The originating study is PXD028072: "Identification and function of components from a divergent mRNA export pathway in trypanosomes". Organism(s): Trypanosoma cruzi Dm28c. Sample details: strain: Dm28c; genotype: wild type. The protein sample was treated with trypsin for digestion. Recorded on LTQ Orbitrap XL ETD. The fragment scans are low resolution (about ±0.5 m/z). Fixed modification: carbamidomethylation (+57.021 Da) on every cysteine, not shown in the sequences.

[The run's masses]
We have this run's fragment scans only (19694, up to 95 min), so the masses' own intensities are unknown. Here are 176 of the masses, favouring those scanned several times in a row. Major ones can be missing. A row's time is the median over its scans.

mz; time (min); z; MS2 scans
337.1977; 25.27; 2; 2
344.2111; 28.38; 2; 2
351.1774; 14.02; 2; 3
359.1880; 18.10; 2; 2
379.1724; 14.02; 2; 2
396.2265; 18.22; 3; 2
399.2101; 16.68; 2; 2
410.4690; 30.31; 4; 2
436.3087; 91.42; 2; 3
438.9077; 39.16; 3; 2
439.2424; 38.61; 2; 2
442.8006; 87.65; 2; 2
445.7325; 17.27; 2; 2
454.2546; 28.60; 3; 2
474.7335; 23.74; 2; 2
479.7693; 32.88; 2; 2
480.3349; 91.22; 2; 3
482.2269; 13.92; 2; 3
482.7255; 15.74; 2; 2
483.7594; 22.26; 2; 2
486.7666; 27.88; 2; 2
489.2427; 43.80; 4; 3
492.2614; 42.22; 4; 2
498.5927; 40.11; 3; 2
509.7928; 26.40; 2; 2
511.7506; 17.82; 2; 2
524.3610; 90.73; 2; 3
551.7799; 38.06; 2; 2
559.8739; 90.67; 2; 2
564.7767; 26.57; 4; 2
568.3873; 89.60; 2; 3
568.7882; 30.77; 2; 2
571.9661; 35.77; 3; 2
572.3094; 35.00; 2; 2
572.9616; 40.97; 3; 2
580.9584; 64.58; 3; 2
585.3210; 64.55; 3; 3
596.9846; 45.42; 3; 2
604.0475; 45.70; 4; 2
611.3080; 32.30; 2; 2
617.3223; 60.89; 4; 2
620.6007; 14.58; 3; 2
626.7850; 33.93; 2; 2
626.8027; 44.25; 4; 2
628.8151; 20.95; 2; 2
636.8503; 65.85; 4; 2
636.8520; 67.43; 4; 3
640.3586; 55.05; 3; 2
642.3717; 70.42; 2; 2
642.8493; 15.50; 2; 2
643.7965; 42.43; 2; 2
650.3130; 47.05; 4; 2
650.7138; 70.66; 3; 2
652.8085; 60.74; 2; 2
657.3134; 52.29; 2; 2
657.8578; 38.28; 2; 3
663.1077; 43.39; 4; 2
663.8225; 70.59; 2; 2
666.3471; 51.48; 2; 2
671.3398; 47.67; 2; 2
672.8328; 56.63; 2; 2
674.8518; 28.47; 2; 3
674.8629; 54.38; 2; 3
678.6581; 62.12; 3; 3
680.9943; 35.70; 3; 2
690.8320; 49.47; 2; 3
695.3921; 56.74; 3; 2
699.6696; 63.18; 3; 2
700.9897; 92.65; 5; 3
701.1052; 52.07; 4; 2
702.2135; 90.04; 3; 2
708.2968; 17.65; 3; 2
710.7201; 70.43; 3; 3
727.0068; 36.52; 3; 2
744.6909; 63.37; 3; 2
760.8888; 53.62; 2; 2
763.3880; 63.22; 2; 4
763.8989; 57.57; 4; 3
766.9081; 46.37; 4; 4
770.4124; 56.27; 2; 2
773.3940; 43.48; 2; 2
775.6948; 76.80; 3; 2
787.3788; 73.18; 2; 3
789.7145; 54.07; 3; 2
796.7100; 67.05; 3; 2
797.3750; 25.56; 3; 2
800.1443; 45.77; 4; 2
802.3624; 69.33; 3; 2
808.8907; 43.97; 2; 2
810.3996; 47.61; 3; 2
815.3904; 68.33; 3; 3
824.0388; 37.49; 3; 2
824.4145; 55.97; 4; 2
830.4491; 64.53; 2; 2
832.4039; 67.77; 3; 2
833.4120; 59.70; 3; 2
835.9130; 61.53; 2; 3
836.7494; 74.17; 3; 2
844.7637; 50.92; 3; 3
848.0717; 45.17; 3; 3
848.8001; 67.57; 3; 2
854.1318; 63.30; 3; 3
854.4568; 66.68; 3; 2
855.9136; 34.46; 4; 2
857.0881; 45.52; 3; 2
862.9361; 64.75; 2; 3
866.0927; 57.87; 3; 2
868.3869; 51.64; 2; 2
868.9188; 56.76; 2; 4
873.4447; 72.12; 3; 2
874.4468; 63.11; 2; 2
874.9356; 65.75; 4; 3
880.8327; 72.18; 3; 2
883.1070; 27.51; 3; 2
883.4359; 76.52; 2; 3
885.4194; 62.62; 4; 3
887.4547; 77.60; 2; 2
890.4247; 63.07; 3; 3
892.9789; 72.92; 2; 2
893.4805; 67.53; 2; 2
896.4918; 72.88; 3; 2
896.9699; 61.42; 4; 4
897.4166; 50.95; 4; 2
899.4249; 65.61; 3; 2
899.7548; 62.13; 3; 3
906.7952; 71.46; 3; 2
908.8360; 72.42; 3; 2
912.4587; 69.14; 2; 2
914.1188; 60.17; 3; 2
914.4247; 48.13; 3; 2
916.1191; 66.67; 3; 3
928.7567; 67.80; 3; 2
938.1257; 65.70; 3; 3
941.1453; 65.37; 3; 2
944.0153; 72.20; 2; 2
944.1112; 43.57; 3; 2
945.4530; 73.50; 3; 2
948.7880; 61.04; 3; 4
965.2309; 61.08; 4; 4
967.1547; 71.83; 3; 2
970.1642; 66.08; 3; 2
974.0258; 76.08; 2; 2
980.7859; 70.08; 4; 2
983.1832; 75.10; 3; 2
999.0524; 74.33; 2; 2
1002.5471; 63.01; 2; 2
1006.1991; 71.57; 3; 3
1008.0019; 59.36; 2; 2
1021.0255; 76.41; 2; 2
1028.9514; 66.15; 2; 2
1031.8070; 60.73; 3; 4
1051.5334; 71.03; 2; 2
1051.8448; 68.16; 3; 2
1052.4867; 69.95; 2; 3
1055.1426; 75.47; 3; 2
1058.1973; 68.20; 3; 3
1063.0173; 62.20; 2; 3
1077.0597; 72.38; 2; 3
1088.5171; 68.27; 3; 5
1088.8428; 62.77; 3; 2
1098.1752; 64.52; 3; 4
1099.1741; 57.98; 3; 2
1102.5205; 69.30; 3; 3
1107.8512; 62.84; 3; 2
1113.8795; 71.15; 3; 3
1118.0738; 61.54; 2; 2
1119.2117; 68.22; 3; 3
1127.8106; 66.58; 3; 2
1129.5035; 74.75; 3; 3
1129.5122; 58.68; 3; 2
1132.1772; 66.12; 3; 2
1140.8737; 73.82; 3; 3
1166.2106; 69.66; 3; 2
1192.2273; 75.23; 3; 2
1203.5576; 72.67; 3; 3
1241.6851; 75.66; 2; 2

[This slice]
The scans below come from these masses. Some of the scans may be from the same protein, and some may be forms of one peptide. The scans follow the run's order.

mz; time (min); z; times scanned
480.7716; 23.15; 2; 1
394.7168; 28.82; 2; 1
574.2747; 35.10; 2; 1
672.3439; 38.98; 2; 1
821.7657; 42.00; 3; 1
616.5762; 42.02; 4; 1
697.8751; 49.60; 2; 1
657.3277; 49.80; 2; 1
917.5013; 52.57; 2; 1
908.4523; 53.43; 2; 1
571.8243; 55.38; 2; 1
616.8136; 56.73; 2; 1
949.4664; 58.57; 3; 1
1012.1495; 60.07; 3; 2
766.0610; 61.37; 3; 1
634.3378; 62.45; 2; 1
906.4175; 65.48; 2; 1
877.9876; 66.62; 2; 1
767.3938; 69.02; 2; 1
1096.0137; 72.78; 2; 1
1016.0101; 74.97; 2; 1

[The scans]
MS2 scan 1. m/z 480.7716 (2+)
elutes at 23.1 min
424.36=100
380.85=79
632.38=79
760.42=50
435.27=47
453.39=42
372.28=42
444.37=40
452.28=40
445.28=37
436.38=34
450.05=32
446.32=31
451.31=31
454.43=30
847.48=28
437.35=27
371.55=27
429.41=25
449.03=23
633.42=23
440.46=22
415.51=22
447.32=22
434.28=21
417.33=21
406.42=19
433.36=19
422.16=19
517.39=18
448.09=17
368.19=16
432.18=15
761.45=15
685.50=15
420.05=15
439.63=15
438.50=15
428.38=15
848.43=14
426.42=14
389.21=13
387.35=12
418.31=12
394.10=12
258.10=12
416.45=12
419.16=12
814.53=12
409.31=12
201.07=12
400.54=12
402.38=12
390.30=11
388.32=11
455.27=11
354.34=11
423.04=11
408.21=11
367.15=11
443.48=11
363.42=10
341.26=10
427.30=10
Ranking:
1. LSKDQIEK, 0.99
Source protein: Putative heat shock protein 70 (Hsp70) (C4B63_8g61, A0A2V2VX32)
Marked peaks: b2+ = 201.07, y6++ = 380.85, y3+ = 389.21, y7++ = 424.36, b4+ = 444.37, y4+ = 517.39, y5+ = 632.38, y5+ M+1 = 633.42, b6+ = 685.50, y6+ = 760.42, y6+ M+1 = 761.45, b7+ = 814.53, y7+ = 847.48, y7+ M+1 = 848.43

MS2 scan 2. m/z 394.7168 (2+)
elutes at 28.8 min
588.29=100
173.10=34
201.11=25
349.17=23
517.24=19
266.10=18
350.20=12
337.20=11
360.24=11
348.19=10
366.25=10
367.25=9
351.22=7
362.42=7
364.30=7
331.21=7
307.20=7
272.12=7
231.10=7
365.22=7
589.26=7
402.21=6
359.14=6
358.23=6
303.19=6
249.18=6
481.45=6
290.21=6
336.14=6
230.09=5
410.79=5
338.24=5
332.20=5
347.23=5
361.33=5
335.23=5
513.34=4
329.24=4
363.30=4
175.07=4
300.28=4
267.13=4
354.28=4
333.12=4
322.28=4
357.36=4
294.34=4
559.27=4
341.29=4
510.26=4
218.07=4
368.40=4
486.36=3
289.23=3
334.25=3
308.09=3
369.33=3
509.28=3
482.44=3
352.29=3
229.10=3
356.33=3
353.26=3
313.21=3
Ranking:
1. SLADVQR, 0.98
Source protein: threonine--tRNA ligase (TCDM_08438, V5ASA0)
Marked peaks: a2+ = 173.10, y1+ = 175.07, b2+ = 201.11, b3+ = 272.12, y2+ = 303.19, y3+ = 402.21, y4+ = 517.24, y5+ = 588.29, y5+ M+1 = 589.26

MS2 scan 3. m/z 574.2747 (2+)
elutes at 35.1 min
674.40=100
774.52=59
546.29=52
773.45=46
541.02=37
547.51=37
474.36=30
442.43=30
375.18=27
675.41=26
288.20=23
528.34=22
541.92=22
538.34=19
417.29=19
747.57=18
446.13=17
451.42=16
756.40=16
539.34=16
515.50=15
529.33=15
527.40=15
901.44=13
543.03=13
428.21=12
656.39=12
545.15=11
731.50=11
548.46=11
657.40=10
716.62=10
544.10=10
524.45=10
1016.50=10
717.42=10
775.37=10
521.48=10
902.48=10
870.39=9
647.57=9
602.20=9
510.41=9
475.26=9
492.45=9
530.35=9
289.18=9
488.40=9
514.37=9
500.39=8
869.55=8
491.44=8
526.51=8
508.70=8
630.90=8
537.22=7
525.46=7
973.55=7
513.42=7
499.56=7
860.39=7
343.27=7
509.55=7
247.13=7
Ranking:
1. MDQVQEEIR, 0.99
Source protein: threonine--tRNA ligase (TCDM_08438, V5ASA0)
Marked peaks: b2+ = 247.13, y2+ = 288.20, b3+ = 375.18, y3+ = 417.29, y7-H2O++ = 442.43, y7++ = 451.42, b4+ = 474.36, b4+ M+1 = 475.26, y4-H2O+ = 528.34, y4+ = 546.29, b5+ = 602.20, y5-H2O+ = 656.39, y5+ = 674.40, y5+ M+1 = 675.41, y6-NH3+ = 756.40, y6+ = 773.45, b7+ = 860.39, y7+ = 901.44, y7+ M+1 = 902.48, b8+ = 973.55, y8+ = 1016.50

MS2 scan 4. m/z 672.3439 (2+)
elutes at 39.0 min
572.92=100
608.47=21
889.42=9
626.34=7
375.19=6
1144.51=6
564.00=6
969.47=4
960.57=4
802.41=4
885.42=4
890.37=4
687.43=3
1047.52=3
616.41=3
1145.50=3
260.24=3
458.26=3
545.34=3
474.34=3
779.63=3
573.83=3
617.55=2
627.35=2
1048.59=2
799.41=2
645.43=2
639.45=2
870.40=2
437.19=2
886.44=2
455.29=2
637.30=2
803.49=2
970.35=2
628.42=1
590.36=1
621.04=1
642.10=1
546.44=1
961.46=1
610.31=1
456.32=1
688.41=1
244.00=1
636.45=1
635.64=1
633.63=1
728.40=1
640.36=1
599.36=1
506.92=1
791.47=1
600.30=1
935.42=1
Ranking:
1. GAAPSASDAAAVDLK, 0.99
Source protein: threonine--tRNA ligase (TCDM_08438, V5ASA0)
Marked peaks: y2+ = 260.24, y3+ = 375.19, y4+ = 474.34, y5+ = 545.34, y12++ = 572.92, y13++ = 608.47, y6+ = 616.41, y7+ = 687.43, y7+ M+1 = 688.41, b10+ = 799.41, y8+ = 802.41, y8+ M+1 = 803.49, y9+ = 889.42, y9+ M+1 = 890.37, y10+ = 960.57, y10+ M+1 = 961.46, b12+ = 969.47, b12+ M+1 = 970.35, y11+ = 1047.52, y11+ M+1 = 1048.59, y12+ = 1144.51, y12+ M+1 = 1145.50

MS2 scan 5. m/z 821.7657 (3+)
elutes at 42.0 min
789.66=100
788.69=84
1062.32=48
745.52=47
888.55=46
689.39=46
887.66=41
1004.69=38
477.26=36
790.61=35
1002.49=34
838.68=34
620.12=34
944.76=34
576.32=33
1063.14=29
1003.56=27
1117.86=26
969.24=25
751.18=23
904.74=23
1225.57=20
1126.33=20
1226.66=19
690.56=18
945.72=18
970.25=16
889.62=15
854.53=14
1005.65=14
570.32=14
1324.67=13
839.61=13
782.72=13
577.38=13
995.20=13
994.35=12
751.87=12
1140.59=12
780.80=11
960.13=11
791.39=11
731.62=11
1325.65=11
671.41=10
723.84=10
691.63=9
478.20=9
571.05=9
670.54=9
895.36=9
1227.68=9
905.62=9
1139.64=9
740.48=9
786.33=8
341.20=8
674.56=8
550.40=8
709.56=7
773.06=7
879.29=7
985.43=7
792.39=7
Ranking:
1. VLQDAETKPQDVHDVVLVGGSTR, 0.99
Source protein: Putative heat shock protein 70 (Hsp70) (C4B63_8g61, A0A2V2VX32)
Marked peaks: b3+ = 341.20, y5+ = 477.26, y5+ M+1 = 478.20, y11++ = 570.32, y6+ = 576.32, y6+ M+1 = 577.38, y12++ = 620.12, y7-H2O+ = 671.41, y7+ = 689.39, y7+ M+1 = 690.56, b13++ = 731.62, y21+++ = 751.18, b15++ = 838.68, y9+ = 887.66, y17++ = 904.74, b17++ = 944.76, y18-H2O++ = 960.13, y18++ = 969.24, b18++ = 994.35, y10+ = 1002.49, y10+ M+1 = 1003.56, y19++ = 1004.69, y20++ = 1062.32, y21++ = 1126.33, y11+ = 1139.64, b11+ = 1225.57, b11+ M+1 = 1226.66, b12+ = 1324.67, b12+ M+1 = 1325.65

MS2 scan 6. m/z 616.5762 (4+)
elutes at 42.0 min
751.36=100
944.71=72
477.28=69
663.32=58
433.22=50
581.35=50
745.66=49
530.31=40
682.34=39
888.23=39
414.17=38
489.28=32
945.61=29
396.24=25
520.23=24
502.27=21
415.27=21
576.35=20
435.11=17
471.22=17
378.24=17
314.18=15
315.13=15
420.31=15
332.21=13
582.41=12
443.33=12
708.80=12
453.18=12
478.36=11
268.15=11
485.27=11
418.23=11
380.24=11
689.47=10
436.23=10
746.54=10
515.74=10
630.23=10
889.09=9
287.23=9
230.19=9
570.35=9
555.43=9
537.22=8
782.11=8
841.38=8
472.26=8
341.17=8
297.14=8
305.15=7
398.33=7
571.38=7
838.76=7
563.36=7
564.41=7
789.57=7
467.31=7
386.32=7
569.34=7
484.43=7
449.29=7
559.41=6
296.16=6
Same neutral mass as scan 5, at another charge and at about the same time. Recurring here: scan 5's b3+, b15++, b17++, y5+, y6+, y7+, y11++ and y21+++.
Ranking:
1. VLQDAETKPQDVHDVVLVGGSTR, 0.99
Source protein: Putative heat shock protein 70 (Hsp70) (C4B63_8g61, A0A2V2VX32)
Marked peaks: b3+ = 341.17, y4+ = 420.31, b8++ = 443.33, y5+ = 477.28, y5+ M+1 = 478.36, y11++ = 570.35, y6+ = 576.35, b17+++ = 630.23, b12++ or b18+++ = 663.32, b19+++ = 682.34, y7+ = 689.47, y21+++ = 751.36, b15++ = 838.76, b16++ = 888.23, b17++ = 944.71

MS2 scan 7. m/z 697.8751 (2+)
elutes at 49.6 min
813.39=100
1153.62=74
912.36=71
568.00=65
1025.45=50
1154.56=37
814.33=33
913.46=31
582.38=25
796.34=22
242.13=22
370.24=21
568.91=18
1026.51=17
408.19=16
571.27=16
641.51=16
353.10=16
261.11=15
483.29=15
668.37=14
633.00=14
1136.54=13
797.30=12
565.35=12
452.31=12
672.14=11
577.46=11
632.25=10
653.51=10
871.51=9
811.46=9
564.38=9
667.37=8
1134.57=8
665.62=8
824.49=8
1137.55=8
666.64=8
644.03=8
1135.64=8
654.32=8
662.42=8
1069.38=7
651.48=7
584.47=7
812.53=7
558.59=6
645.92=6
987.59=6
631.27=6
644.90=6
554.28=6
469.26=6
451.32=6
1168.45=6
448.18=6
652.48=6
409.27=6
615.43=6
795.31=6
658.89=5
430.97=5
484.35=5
Ranking:
1. IQQLVQNYFGGK, 0.99
Source protein: Putative heat shock protein 70 (Hsp70) (C4B63_8g61, A0A2V2VX32)
Marked peaks: b2+ = 242.13, y3+ = 261.11, b3-NH3+ = 353.10, b3+ = 370.24, y4+ = 408.19, y4+ M+1 = 409.27, b4+ = 483.29, b4+ M+1 = 484.35, b5-H2O+ = 564.38, b5-NH3+ = 565.35, y5+ = 571.27, y10++ = 577.46, b5+ = 582.38, y11++ = 641.51, y6-NH3+ = 668.37, y7-H2O+ = 795.31, y7-NH3+ = 796.34, y7-NH3+ M+1 = 797.30, y7+ = 813.39, y7+ M+1 = 814.33, b7+ = 824.49, y8+ = 912.36, y8+ M+1 = 913.46, b8+ = 987.59, y9+ = 1025.45, y9+ M+1 = 1026.51, b9+ = 1134.57, y10-NH3+ = 1136.54, y10-NH3+ M+1 = 1137.55, y10+ = 1153.62, y10+ M+1 = 1154.56

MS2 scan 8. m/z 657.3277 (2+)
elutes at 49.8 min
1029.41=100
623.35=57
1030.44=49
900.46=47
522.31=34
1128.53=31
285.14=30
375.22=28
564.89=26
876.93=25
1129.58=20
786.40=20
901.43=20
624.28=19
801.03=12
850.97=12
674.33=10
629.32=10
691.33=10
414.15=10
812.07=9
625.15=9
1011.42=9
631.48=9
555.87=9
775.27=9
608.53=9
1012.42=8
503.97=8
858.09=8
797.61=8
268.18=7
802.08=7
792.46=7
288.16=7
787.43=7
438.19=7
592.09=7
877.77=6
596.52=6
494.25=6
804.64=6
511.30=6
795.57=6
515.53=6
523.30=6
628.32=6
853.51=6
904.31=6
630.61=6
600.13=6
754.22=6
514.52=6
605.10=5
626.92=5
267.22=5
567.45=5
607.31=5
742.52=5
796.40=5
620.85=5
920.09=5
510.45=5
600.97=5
Ranking:
1. NAVENYTFSLR, 0.99
Source protein: Putative heat shock protein 70 (Hsp70) (C4B63_8g61, A0A2V2VX32)
Marked peaks: b3-H2O+ = 267.22, b3-NH3+ = 268.18, b3+ = 285.14, y2+ = 288.16, y3+ = 375.22, b4+ = 414.15, b5-NH3+ = 511.30, y4+ = 522.31, y4+ M+1 = 523.30, y9-H2O++ = 555.87, y9++ = 564.89, y5+ = 623.35, y5+ M+1 = 624.28, b6-NH3+ = 674.33, b6+ = 691.33, b7-NH3+ = 775.27, y6+ = 786.40, y6+ M+1 = 787.43, b7+ = 792.46, y7+ = 900.46, y7+ M+1 = 901.43, y8-H2O+ = 1011.42, y8+ = 1029.41, y8+ M+1 = 1030.44, y9+ = 1128.53, y9+ M+1 = 1129.58

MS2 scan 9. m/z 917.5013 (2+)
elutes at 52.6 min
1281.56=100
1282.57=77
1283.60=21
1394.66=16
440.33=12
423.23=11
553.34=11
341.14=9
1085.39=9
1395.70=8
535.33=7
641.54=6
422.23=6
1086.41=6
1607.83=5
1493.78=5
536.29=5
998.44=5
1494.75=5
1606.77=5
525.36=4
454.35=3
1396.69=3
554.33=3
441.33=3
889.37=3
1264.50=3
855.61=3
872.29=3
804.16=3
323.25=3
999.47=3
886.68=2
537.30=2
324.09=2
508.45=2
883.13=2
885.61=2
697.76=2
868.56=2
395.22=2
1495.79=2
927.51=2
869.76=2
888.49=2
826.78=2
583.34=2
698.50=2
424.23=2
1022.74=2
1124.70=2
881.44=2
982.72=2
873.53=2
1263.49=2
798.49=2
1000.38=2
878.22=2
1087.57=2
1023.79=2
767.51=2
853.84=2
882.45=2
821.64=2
Ranking:
1. QVIVIPVSAENTTYATK, 0.99
Source protein: threonine--tRNA ligase (TCDM_08438, V5ASA0)
Marked peaks: b3-H2O+ = 323.25, b3+ = 341.14, b4-H2O+ = 422.23, b4-NH3+ = 423.23, b4-NH3+ M+1 = 424.23, b4+ = 440.33, b4+ M+1 = 441.33, a5+ = 525.36, b5-H2O+ = 535.33, b5+ = 553.34, b5+ M+1 = 554.33, y5+ = 583.34, y13++ = 697.76, y8+ = 927.51, y9+ = 998.44, y9+ M+1 = 999.47, y10+ = 1085.39, y10+ M+1 = 1086.41, y12-NH3+ = 1264.50, y12+ = 1281.56, y12+ M+1 = 1282.57, y13+ = 1394.66, y13+ M+1 = 1395.70, y14+ = 1493.78, y14+ M+1 = 1494.75, y15+ = 1606.77, y15+ M+1 = 1607.83

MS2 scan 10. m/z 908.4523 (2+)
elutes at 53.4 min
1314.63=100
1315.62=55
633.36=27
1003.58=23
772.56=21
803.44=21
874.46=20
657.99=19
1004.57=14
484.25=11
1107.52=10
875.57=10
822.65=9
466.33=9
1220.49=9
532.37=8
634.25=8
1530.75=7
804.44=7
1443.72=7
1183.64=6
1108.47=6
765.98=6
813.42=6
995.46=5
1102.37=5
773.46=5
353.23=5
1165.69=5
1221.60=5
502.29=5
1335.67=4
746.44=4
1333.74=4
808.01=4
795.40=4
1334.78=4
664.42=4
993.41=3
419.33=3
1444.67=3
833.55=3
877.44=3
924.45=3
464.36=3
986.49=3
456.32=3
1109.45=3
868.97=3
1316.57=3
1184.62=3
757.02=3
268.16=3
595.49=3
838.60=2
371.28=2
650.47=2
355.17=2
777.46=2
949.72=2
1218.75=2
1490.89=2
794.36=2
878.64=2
Ranking:
1. ATLSEPDVEAGITLEDR, 0.99
Source protein: Putative heat shock protein 70 (Hsp70) (C4B63_8g61, A0A2V2VX32)
Marked peaks: b3-H2O+ = 268.16, b4-H2O+ = 355.17, y3+ = 419.33, b5-H2O+ = 484.25, b5+ = 502.29, y4+ = 532.37, y5+ = 633.36, y5+ M+1 = 634.25, y12++ = 657.99, y6+ = 746.44, y14++ = 765.98, b8-H2O+ = 795.40, y7+ = 803.44, y7+ M+1 = 804.44, b8+ = 813.42, y15++ = 822.65, y8+ = 874.46, y8+ M+1 = 875.57, b9-H2O+ = 924.45, y9-NH3+ = 986.49, b10-H2O+ = 995.46, y9+ = 1003.58, y9+ M+1 = 1004.57, b12-H2O+ = 1165.69, b12+ = 1183.64, b12+ M+1 = 1184.62, y12+ = 1314.63, y12+ M+1 = 1315.62, y13+ = 1443.72, y13+ M+1 = 1444.67, y14+ = 1530.75

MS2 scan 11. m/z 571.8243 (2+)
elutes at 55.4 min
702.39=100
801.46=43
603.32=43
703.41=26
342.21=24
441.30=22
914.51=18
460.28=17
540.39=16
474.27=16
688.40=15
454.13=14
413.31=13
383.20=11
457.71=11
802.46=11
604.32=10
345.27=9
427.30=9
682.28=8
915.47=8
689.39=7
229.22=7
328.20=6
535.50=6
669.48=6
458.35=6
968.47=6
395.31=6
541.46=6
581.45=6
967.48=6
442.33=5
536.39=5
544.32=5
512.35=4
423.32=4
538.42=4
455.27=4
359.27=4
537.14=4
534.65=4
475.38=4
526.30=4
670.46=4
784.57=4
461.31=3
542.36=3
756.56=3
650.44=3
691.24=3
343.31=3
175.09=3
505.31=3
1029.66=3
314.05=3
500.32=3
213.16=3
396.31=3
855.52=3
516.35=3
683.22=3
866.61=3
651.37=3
Ranking:
1. IDIVVEDALR, 0.99
Source protein: threonine--tRNA ligase (TCDM_08438, V5ASA0)
Marked peaks: y1+ = 175.09, b2+ = 229.22, b3+ = 342.21, y3+ = 359.27, a4+ = 413.31, b4-H2O+ = 423.32, b4+ = 441.30, b4+ M+1 = 442.33, y8++ = 457.71, y4+ = 474.27, y4+ M+1 = 475.38, a5+ = 512.35, b5+ = 540.39, b5+ M+1 = 541.46, y5+ = 603.32, y5+ M+1 = 604.32, b6+ = 669.48, y6+ = 702.39, y6+ M+1 = 703.41, y7+ = 801.46, y7+ M+1 = 802.46, b8+ = 855.52, y8+ = 914.51, y8+ M+1 = 915.47, b9+ = 968.47, y9+ = 1029.66

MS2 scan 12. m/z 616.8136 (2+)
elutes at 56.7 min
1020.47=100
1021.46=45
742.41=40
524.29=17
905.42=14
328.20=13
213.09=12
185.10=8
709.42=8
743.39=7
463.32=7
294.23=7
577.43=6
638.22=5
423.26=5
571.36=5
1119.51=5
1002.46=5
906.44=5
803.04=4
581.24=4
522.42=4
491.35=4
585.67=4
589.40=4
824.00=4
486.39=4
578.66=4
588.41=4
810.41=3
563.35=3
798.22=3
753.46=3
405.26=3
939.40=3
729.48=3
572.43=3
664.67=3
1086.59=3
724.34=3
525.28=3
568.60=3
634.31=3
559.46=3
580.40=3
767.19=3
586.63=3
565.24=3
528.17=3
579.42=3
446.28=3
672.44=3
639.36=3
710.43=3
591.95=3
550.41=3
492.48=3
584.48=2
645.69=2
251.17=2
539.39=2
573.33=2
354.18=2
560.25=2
Ranking:
1. LVDYFATEFK, 0.99
Source protein: Putative heat shock protein 70 (Hsp70) (C4B63_8g61, A0A2V2VX32)
Marked peaks: a2+ = 185.10, b2+ = 213.09, y2+ = 294.23, b3+ = 328.20, y3-H2O+ = 405.26, y3+ = 423.26, a4+ = 463.32, b4+ = 491.35, y4+ = 524.29, y4+ M+1 = 525.28, b6+ = 709.42, b6+ M+1 = 710.43, y6-H2O+ = 724.34, y6+ = 742.41, y6+ M+1 = 743.39, b7+ = 810.41, y7+ = 905.42, y7+ M+1 = 906.44, b8+ = 939.40, y8-H2O+ = 1002.46, y8+ = 1020.47, y8+ M+1 = 1021.46, b9+ = 1086.59, y9+ = 1119.51

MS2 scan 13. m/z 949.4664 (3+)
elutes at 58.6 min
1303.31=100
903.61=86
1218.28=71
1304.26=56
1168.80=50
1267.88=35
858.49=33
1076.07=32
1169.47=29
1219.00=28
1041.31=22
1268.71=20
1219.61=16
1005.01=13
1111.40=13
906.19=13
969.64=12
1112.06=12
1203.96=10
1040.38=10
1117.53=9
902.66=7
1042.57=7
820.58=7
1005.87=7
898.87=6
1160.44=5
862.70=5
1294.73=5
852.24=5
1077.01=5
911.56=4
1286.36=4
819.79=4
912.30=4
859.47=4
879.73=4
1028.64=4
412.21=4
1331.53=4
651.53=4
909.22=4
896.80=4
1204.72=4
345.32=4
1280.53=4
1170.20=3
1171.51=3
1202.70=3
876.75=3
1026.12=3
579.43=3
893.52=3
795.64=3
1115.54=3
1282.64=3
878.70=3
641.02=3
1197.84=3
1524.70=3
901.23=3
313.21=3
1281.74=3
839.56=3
Ranking:
1. IQAVVNAAAAWLDENPEATKEEYDAK, 0.90
Source protein: Putative heat shock protein 70 (Hsp70) (C4B63_8g61, A0A2V2VX32)
Marked peaks: b4+ = 412.21, y14++ = 819.79, y15++ = 876.75, y25-H2O+++ or y25-NH3+++ = 906.19, y16++ = 969.64, y17++ = 1005.01, y18++ = 1040.38, y19++ = 1076.07, y20++ or b21++ = 1111.40, y21++ = 1168.80, y22++ = 1218.28, y23++ = 1267.88, y11+ = 1280.53, y24++ = 1303.31

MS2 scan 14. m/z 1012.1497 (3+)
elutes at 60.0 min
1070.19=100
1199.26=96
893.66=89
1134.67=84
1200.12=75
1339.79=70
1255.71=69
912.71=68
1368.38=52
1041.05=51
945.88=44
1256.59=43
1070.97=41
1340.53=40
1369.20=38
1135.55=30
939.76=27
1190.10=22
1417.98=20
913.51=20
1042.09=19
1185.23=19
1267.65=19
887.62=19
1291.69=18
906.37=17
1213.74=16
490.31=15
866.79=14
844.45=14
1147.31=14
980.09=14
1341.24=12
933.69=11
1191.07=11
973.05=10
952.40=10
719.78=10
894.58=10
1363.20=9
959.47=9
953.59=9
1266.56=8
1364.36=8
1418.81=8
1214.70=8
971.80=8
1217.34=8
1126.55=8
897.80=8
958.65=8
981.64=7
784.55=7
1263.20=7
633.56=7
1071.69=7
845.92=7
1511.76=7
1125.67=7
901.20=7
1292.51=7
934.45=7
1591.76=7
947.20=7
Ranking:
1. LSVGPALEEGGFFYEGDTGRPLSETDYK, 0.99
Source protein: threonine--tRNA ligase (TCDM_08438, V5ASA0)
Marked peaks: y13++ = 719.78, y14++ = 784.55, y24+++ = 893.66, y25+++ = 912.71, y16++ or y26-H2O+++ = 939.76, y26+++ = 945.88, y8+ = 952.40, y19++ = 1070.19, y20-H2O++ = 1125.67, y20++ = 1134.67, b22++ = 1147.31, y21++ = 1199.26, y22++ = 1255.71, y11+ = 1266.56, y24++ = 1339.79, b26++ = 1363.20, y25++ = 1368.38, y26++ = 1417.98

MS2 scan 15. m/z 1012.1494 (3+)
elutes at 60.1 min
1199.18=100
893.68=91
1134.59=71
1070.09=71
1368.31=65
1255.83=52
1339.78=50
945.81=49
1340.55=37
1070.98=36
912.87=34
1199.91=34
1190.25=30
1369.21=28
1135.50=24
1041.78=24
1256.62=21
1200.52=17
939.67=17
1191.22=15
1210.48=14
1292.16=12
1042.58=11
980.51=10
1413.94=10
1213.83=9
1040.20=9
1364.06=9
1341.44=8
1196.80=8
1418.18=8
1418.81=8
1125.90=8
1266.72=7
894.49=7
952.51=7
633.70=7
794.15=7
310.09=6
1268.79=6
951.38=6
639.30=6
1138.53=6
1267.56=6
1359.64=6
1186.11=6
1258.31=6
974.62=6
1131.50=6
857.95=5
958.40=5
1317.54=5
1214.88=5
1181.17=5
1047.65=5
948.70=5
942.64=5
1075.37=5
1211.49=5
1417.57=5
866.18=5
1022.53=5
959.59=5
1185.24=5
The same precursor as scan 14 and at about the same time. The peaks in common include that scan's y21++, y22++, y24++, y24+++, y25++, y25+++, y26++ and y26+++.
Ranking:
1. LSVGPALEEGGFFYEGDTGRPLSETDYK, 0.90
Source protein: threonine--tRNA ligase (TCDM_08438, V5ASA0)
Marked peaks: y2+ = 310.09, y15++ = 866.18, y24+++ = 893.68, y25+++ = 912.87, y16++ = 939.67, y26+++ = 945.81, y8+ = 952.51, y27+++ = 974.62, y18++ or b20++ = 1041.78, y19++ = 1070.09, y20++ = 1134.59, y21-H2O++ or b23++ = 1190.25, y21++ = 1199.18, y22++ = 1255.83, y11+ = 1266.72, y11+ M+1 = 1267.56, y24++ = 1339.78, y25++ = 1368.31, y26++ = 1417.57

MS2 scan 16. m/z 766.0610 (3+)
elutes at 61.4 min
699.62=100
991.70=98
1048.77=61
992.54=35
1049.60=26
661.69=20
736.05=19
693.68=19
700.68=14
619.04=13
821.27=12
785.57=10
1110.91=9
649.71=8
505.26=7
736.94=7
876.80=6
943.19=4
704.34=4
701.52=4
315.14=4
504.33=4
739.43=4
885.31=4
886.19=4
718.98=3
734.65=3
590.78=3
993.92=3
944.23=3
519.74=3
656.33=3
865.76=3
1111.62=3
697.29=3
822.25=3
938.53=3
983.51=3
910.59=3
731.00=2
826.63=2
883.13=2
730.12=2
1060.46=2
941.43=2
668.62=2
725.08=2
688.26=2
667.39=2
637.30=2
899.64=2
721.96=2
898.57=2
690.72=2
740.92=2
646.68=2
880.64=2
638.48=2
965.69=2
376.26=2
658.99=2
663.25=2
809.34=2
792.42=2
Ranking:
1. SINPDEAVAYGAAVQAHILSGGR, 0.99
Source protein: Putative heat shock protein 70 (Hsp70) (C4B63_8g61, A0A2V2VX32)
Marked peaks: b3+ = 315.14, y4+ = 376.26, y13++ = 619.04, b6+ = 656.33, y20+++ = 661.69, y21-H2O+++ or y21-NH3+++ = 693.68, y21+++ = 699.62, y15++ = 736.05, y7+ = 739.43, y16++ = 785.57, y17++ = 821.27, y9+ = 938.53, y19++ = 943.19, y20++ = 991.70, y21++ = 1048.77, b10+ = 1060.46

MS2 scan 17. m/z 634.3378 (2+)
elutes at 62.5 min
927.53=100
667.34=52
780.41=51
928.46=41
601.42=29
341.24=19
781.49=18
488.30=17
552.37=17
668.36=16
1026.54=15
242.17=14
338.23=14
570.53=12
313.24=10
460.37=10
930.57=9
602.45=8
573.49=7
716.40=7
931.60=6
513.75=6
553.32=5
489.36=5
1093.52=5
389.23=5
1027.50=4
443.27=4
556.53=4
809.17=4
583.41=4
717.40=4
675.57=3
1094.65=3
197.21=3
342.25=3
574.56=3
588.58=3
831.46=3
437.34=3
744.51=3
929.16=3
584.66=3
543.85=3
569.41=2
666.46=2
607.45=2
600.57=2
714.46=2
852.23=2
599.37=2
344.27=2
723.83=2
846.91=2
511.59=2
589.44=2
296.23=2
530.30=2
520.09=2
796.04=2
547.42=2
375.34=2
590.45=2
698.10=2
Ranking:
1. GALVFLDDVYR, 0.99
Source protein: threonine--tRNA ligase (TCDM_08438, V5ASA0)
Marked peaks: b3+ = 242.17, a4+ = 313.24, y2+ = 338.23, b4+ = 341.24, y3+ = 437.34, a5+ = 460.37, b5+ = 488.30, b5+ M+1 = 489.36, y8++ = 513.75, y4+ = 552.37, y4+ M+1 = 553.32, y9++ = 570.53, b6-H2O+ = 583.41, b6+ = 601.42, b6+ M+1 = 602.45, y5+ = 667.34, y5+ M+1 = 668.36, b7+ = 716.40, b7+ M+1 = 717.40, y6+ = 780.41, y6+ M+1 = 781.49, b8+ = 831.46, y7+ = 927.53, y7+ M+1 = 928.46, b9+ = 930.57, b9+ M+1 = 931.60, y8+ = 1026.54, y8+ M+1 = 1027.50, b10+ = 1093.52, b10+ M+1 = 1094.65

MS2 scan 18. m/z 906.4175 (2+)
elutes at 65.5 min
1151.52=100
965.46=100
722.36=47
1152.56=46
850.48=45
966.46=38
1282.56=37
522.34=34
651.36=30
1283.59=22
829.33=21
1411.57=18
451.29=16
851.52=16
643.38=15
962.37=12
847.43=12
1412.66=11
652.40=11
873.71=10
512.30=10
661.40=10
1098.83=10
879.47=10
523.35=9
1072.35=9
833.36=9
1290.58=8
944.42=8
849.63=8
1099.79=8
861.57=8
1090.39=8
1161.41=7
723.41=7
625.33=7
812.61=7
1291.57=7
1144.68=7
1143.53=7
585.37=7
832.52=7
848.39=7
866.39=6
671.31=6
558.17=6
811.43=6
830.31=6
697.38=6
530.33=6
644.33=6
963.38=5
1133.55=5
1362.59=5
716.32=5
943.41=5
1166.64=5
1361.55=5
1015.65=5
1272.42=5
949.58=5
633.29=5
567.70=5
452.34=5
Ranking:
1. LGTEEMWDQAEAYLR, 0.99
Source protein: threonine--tRNA ligase (TCDM_08438, V5ASA0)
Marked peaks: y3+ = 451.29, y3+ M+1 = 452.34, b5-H2O+ = 512.30, y4+ = 522.34, y4+ M+1 = 523.35, b5+ = 530.33, b6-H2O+ = 643.38, b6-H2O+ M+1 = 644.33, y5+ = 651.36, y5+ M+1 = 652.40, b6+ = 661.40, y6+ = 722.36, y6+ M+1 = 723.41, b7-H2O+ = 829.33, b7-H2O+ M+1 = 830.31, y7-H2O+ = 832.52, y7-NH3+ = 833.36, b7+ = 847.43, b7+ M+1 = 848.39, y7+ = 850.48, y7+ M+1 = 851.52, b8-H2O+ = 944.42, b8+ = 962.37, b8+ M+1 = 963.38, y8+ = 965.46, y8+ M+1 = 966.46, b9-H2O+ = 1072.35, b9+ = 1090.39, b10-H2O+ = 1143.53, y9+ = 1151.52, y9+ M+1 = 1152.56, b10+ = 1161.41, y10+ = 1282.56, y10+ M+1 = 1283.59, b11+ = 1290.58, b11+ M+1 = 1291.57, b12+ = 1361.55, b12+ M+1 = 1362.59, y11+ = 1411.57, y11+ M+1 = 1412.66

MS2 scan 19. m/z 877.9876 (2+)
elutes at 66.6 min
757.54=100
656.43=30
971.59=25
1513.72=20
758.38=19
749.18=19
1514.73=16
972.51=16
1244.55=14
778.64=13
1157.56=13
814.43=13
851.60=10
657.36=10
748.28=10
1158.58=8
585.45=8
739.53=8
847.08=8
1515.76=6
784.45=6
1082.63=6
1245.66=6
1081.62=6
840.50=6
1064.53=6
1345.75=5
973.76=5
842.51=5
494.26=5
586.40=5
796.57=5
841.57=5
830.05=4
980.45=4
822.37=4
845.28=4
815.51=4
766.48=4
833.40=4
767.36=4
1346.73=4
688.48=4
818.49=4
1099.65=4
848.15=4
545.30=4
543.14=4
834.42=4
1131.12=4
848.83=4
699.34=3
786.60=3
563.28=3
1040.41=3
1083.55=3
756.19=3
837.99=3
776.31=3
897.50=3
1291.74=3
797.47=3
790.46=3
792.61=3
Ranking:
1. QLPATSWLTTPIDIAK, 0.99
Source protein: threonine--tRNA ligase (TCDM_08438, V5ASA0)
Marked peaks: b5-NH3+ = 494.26, y6+ = 656.43, y6+ M+1 = 657.36, y7-H2O+ = 739.53, y7+ = 757.54, y7+ M+1 = 758.38, b7-H2O+ = 766.48, b7+ = 784.45, y15++ = 814.43, y8-H2O+ = 840.50, b8+ = 897.50, y9+ = 971.59, y9+ M+1 = 972.51, b9-H2O+ = 980.45, b10-H2O+ = 1081.62, b10-NH3+ = 1082.63, b10-NH3+ M+1 = 1083.55, b10+ = 1099.65, y10+ = 1157.56, y10+ M+1 = 1158.58, y11+ = 1244.55, y11+ M+1 = 1245.66, b12-H2O+ = 1291.74, y12+ = 1345.75, y12+ M+1 = 1346.73, y14+ = 1513.72, y14+ M+1 = 1514.73

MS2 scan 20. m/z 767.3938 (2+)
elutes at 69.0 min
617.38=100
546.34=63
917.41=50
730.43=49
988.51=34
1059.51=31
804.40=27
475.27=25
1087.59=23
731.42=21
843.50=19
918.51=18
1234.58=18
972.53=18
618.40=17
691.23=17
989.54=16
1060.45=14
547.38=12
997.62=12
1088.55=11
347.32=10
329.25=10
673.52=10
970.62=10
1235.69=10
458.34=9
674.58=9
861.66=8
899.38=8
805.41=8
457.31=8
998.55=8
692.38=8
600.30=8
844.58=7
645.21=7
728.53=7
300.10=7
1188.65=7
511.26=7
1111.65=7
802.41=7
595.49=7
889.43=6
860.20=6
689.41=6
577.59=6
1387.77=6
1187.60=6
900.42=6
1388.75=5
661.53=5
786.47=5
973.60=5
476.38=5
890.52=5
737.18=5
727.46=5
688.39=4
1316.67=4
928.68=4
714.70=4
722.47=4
Ranking:
1. DALFDELLAAQEAK, 0.99
Source protein: threonine--tRNA ligase (TCDM_08438, V5ASA0)
Marked peaks: b3+ = 300.10, y3-H2O+ = 329.25, y3+ = 347.32, y4-H2O+ = 457.31, y4+ = 475.27, y4+ M+1 = 476.38, y5+ = 546.34, y5+ M+1 = 547.38, y6-NH3+ = 600.30, y6+ = 617.38, y6+ M+1 = 618.40, b6+ = 691.23, b6+ M+1 = 692.38, y7+ = 730.43, y7+ M+1 = 731.42, b7-H2O+ = 786.47, b7+ = 804.40, b7+ M+1 = 805.41, y8+ = 843.50, y8+ M+1 = 844.58, a8+ = 889.43, b8-H2O+ = 899.38, b8-H2O+ M+1 = 900.42, b8+ = 917.41, b8+ M+1 = 918.51, y9+ = 972.53, y9+ M+1 = 973.60, b9+ = 988.51, b9+ M+1 = 989.54, b10+ = 1059.51, b10+ M+1 = 1060.45, y10+ = 1087.59, y10+ M+1 = 1088.55, b11+ = 1187.60, y11+ = 1234.58, y11+ M+1 = 1235.69, b12+ = 1316.67, b13+ = 1387.77, b13+ M+1 = 1388.75

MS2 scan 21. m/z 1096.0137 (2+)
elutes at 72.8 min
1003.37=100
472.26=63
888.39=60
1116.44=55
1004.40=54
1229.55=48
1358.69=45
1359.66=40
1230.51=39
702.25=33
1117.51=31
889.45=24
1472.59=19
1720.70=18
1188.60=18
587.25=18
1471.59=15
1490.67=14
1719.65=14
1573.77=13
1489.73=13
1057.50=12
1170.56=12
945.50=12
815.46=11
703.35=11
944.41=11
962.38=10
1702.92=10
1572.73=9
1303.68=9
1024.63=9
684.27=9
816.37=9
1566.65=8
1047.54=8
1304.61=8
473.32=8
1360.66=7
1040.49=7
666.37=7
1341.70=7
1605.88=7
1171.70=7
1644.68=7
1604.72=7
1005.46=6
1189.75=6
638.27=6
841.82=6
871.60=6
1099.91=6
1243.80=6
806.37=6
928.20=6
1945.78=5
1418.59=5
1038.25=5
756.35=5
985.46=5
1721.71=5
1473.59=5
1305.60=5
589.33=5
Ranking:
1. VFEGDATLELLDWDDPEAR, 0.99
Source protein: threonine--tRNA ligase (TCDM_08438, V5ASA0)
Marked peaks: y4+ = 472.26, y4+ M+1 = 473.32, y5+ = 587.25, y6-H2O+ = 684.27, y6+ = 702.25, y6+ M+1 = 703.35, b8-H2O+ = 815.46, y7+ = 888.39, y7+ M+1 = 889.45, b9-H2O+ = 944.41, b9+ = 962.38, y8-H2O+ = 985.46, y8+ = 1003.37, y8+ M+1 = 1004.40, a10+ = 1047.54, b10-H2O+ = 1057.50, y9+ = 1116.44, y9+ M+1 = 1117.51, b11-H2O+ = 1170.56, b11-H2O+ M+1 = 1171.70, b11+ = 1188.60, b11+ M+1 = 1189.75, y10+ = 1229.55, y10+ M+1 = 1230.51, b12+ = 1303.68, b12+ M+1 = 1304.61, y11-NH3+ = 1341.70, y11+ = 1358.69, y11+ M+1 = 1359.66, y12+ = 1471.59, b13+ = 1489.73, b13+ M+1 = 1490.67, y13+ = 1572.73, b14+ = 1604.72, b14+ M+1 = 1605.88, b15+ = 1719.65, b17+ = 1945.78

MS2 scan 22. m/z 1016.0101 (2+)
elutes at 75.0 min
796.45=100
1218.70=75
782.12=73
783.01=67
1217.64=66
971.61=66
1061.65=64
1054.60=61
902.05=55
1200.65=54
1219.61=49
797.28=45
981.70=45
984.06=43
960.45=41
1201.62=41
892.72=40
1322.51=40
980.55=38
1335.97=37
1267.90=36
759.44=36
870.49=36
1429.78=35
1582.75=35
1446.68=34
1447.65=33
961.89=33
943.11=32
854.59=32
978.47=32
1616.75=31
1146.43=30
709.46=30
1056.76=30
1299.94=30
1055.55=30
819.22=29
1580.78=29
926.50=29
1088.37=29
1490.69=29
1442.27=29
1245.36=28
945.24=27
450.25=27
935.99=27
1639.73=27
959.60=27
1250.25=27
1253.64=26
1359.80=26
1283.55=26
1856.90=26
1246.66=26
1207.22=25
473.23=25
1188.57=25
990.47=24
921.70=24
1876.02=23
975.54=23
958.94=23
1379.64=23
Ranking:
1. [Acetyl]-STAIGIDLGTTYSCVGVFK, 0.99
Source protein: Putative heat shock protein 70 (Hsp70) (C4B63_8g61, A0A2V2VX32)
Marked peaks: y4+ = 450.25, y6+ = 709.46, y7+ = 796.45, y7+ M+1 = 797.28, b9+ = 870.49, y8+ = 959.60, b10+ = 971.61, b11-H2O+ = 1054.60, b11-H2O+ M+1 = 1055.55, b12-H2O+ = 1217.64, y11+ = 1218.70, y11+ M+1 = 1219.61, b13+ = 1322.51, y13+ = 1446.68, y13+ M+1 = 1447.65, y15+ = 1616.75, a18+ = 1856.90

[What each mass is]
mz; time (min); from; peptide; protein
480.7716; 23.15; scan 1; LSKDQIEK; Putative heat shock protein 70 (Hsp70) (A0A2V2VX32)
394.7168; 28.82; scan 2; SLADVQR; threonine--tRNA ligase (V5ASA0)
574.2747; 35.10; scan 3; MDQVQEEIR; threonine--tRNA ligase (V5ASA0)
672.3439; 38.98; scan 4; GAAPSASDAAAVDLK; threonine--tRNA ligase (V5ASA0)
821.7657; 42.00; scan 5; VLQDAETKPQDVHDVVLVGGSTR; Putative heat shock protein 70 (Hsp70) (A0A2V2VX32)
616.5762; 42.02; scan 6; VLQDAETKPQDVHDVVLVGGSTR; Putative heat shock protein 70 (Hsp70) (A0A2V2VX32)
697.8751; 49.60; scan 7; IQQLVQNYFGGK; Putative heat shock protein 70 (Hsp70) (A0A2V2VX32)
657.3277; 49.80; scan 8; NAVENYTFSLR; Putative heat shock protein 70 (Hsp70) (A0A2V2VX32)
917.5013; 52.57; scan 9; QVIVIPVSAENTTYATK; threonine--tRNA ligase (V5ASA0)
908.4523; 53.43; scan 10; ATLSEPDVEAGITLEDR; Putative heat shock protein 70 (Hsp70) (A0A2V2VX32)
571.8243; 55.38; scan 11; IDIVVEDALR; threonine--tRNA ligase (V5ASA0)
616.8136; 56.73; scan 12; LVDYFATEFK; Putative heat shock protein 70 (Hsp70) (A0A2V2VX32)
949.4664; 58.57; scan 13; IQAVVNAAAAWLDENPEATKEEYDAK; Putative heat shock protein 70 (Hsp70) (A0A2V2VX32)
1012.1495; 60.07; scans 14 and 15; LSVGPALEEGGFFYEGDTGRPLSETDYK; threonine--tRNA ligase (V5ASA0)
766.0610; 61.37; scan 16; SINPDEAVAYGAAVQAHILSGGR; Putative heat shock protein 70 (Hsp70) (A0A2V2VX32)
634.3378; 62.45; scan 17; GALVFLDDVYR; threonine--tRNA ligase (V5ASA0)
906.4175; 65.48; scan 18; LGTEEMWDQAEAYLR; threonine--tRNA ligase (V5ASA0)
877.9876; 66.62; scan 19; QLPATSWLTTPIDIAK; threonine--tRNA ligase (V5ASA0)
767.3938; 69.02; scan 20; DALFDELLAAQEAK; threonine--tRNA ligase (V5ASA0)
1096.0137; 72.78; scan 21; VFEGDATLELLDWDDPEAR; threonine--tRNA ligase (V5ASA0)
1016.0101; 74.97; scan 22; [Acetyl]-STAIGIDLGTTYSCVGVFK; Putative heat shock protein 70 (Hsp70) (A0A2V2VX32)

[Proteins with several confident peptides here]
- Scans 1, 5, 6, 7, 8, 10, 12, 13, 16 and 22: 9 peptides of Putative heat shock protein 70 (Hsp70) (C4B63_8g61, A0A2V2VX32). These scans cover residues 2-20, 236-245, 319-341, 345-356, 361-383, 509-516, 539-566 and 569-594 of its 645 residues.
- Scans 2, 3, 4, 9, 11, 14, 15, 17, 18, 19, 20 and 21: 11 peptides of threonine--tRNA ligase (TCDM_08438, V5ASA0). These scans cover residues 16-30, 42-55, 72-87, 112-130, 153-180, 450-469, 487-501, 585-594, 718-734 and 797-803 of its 816 residues.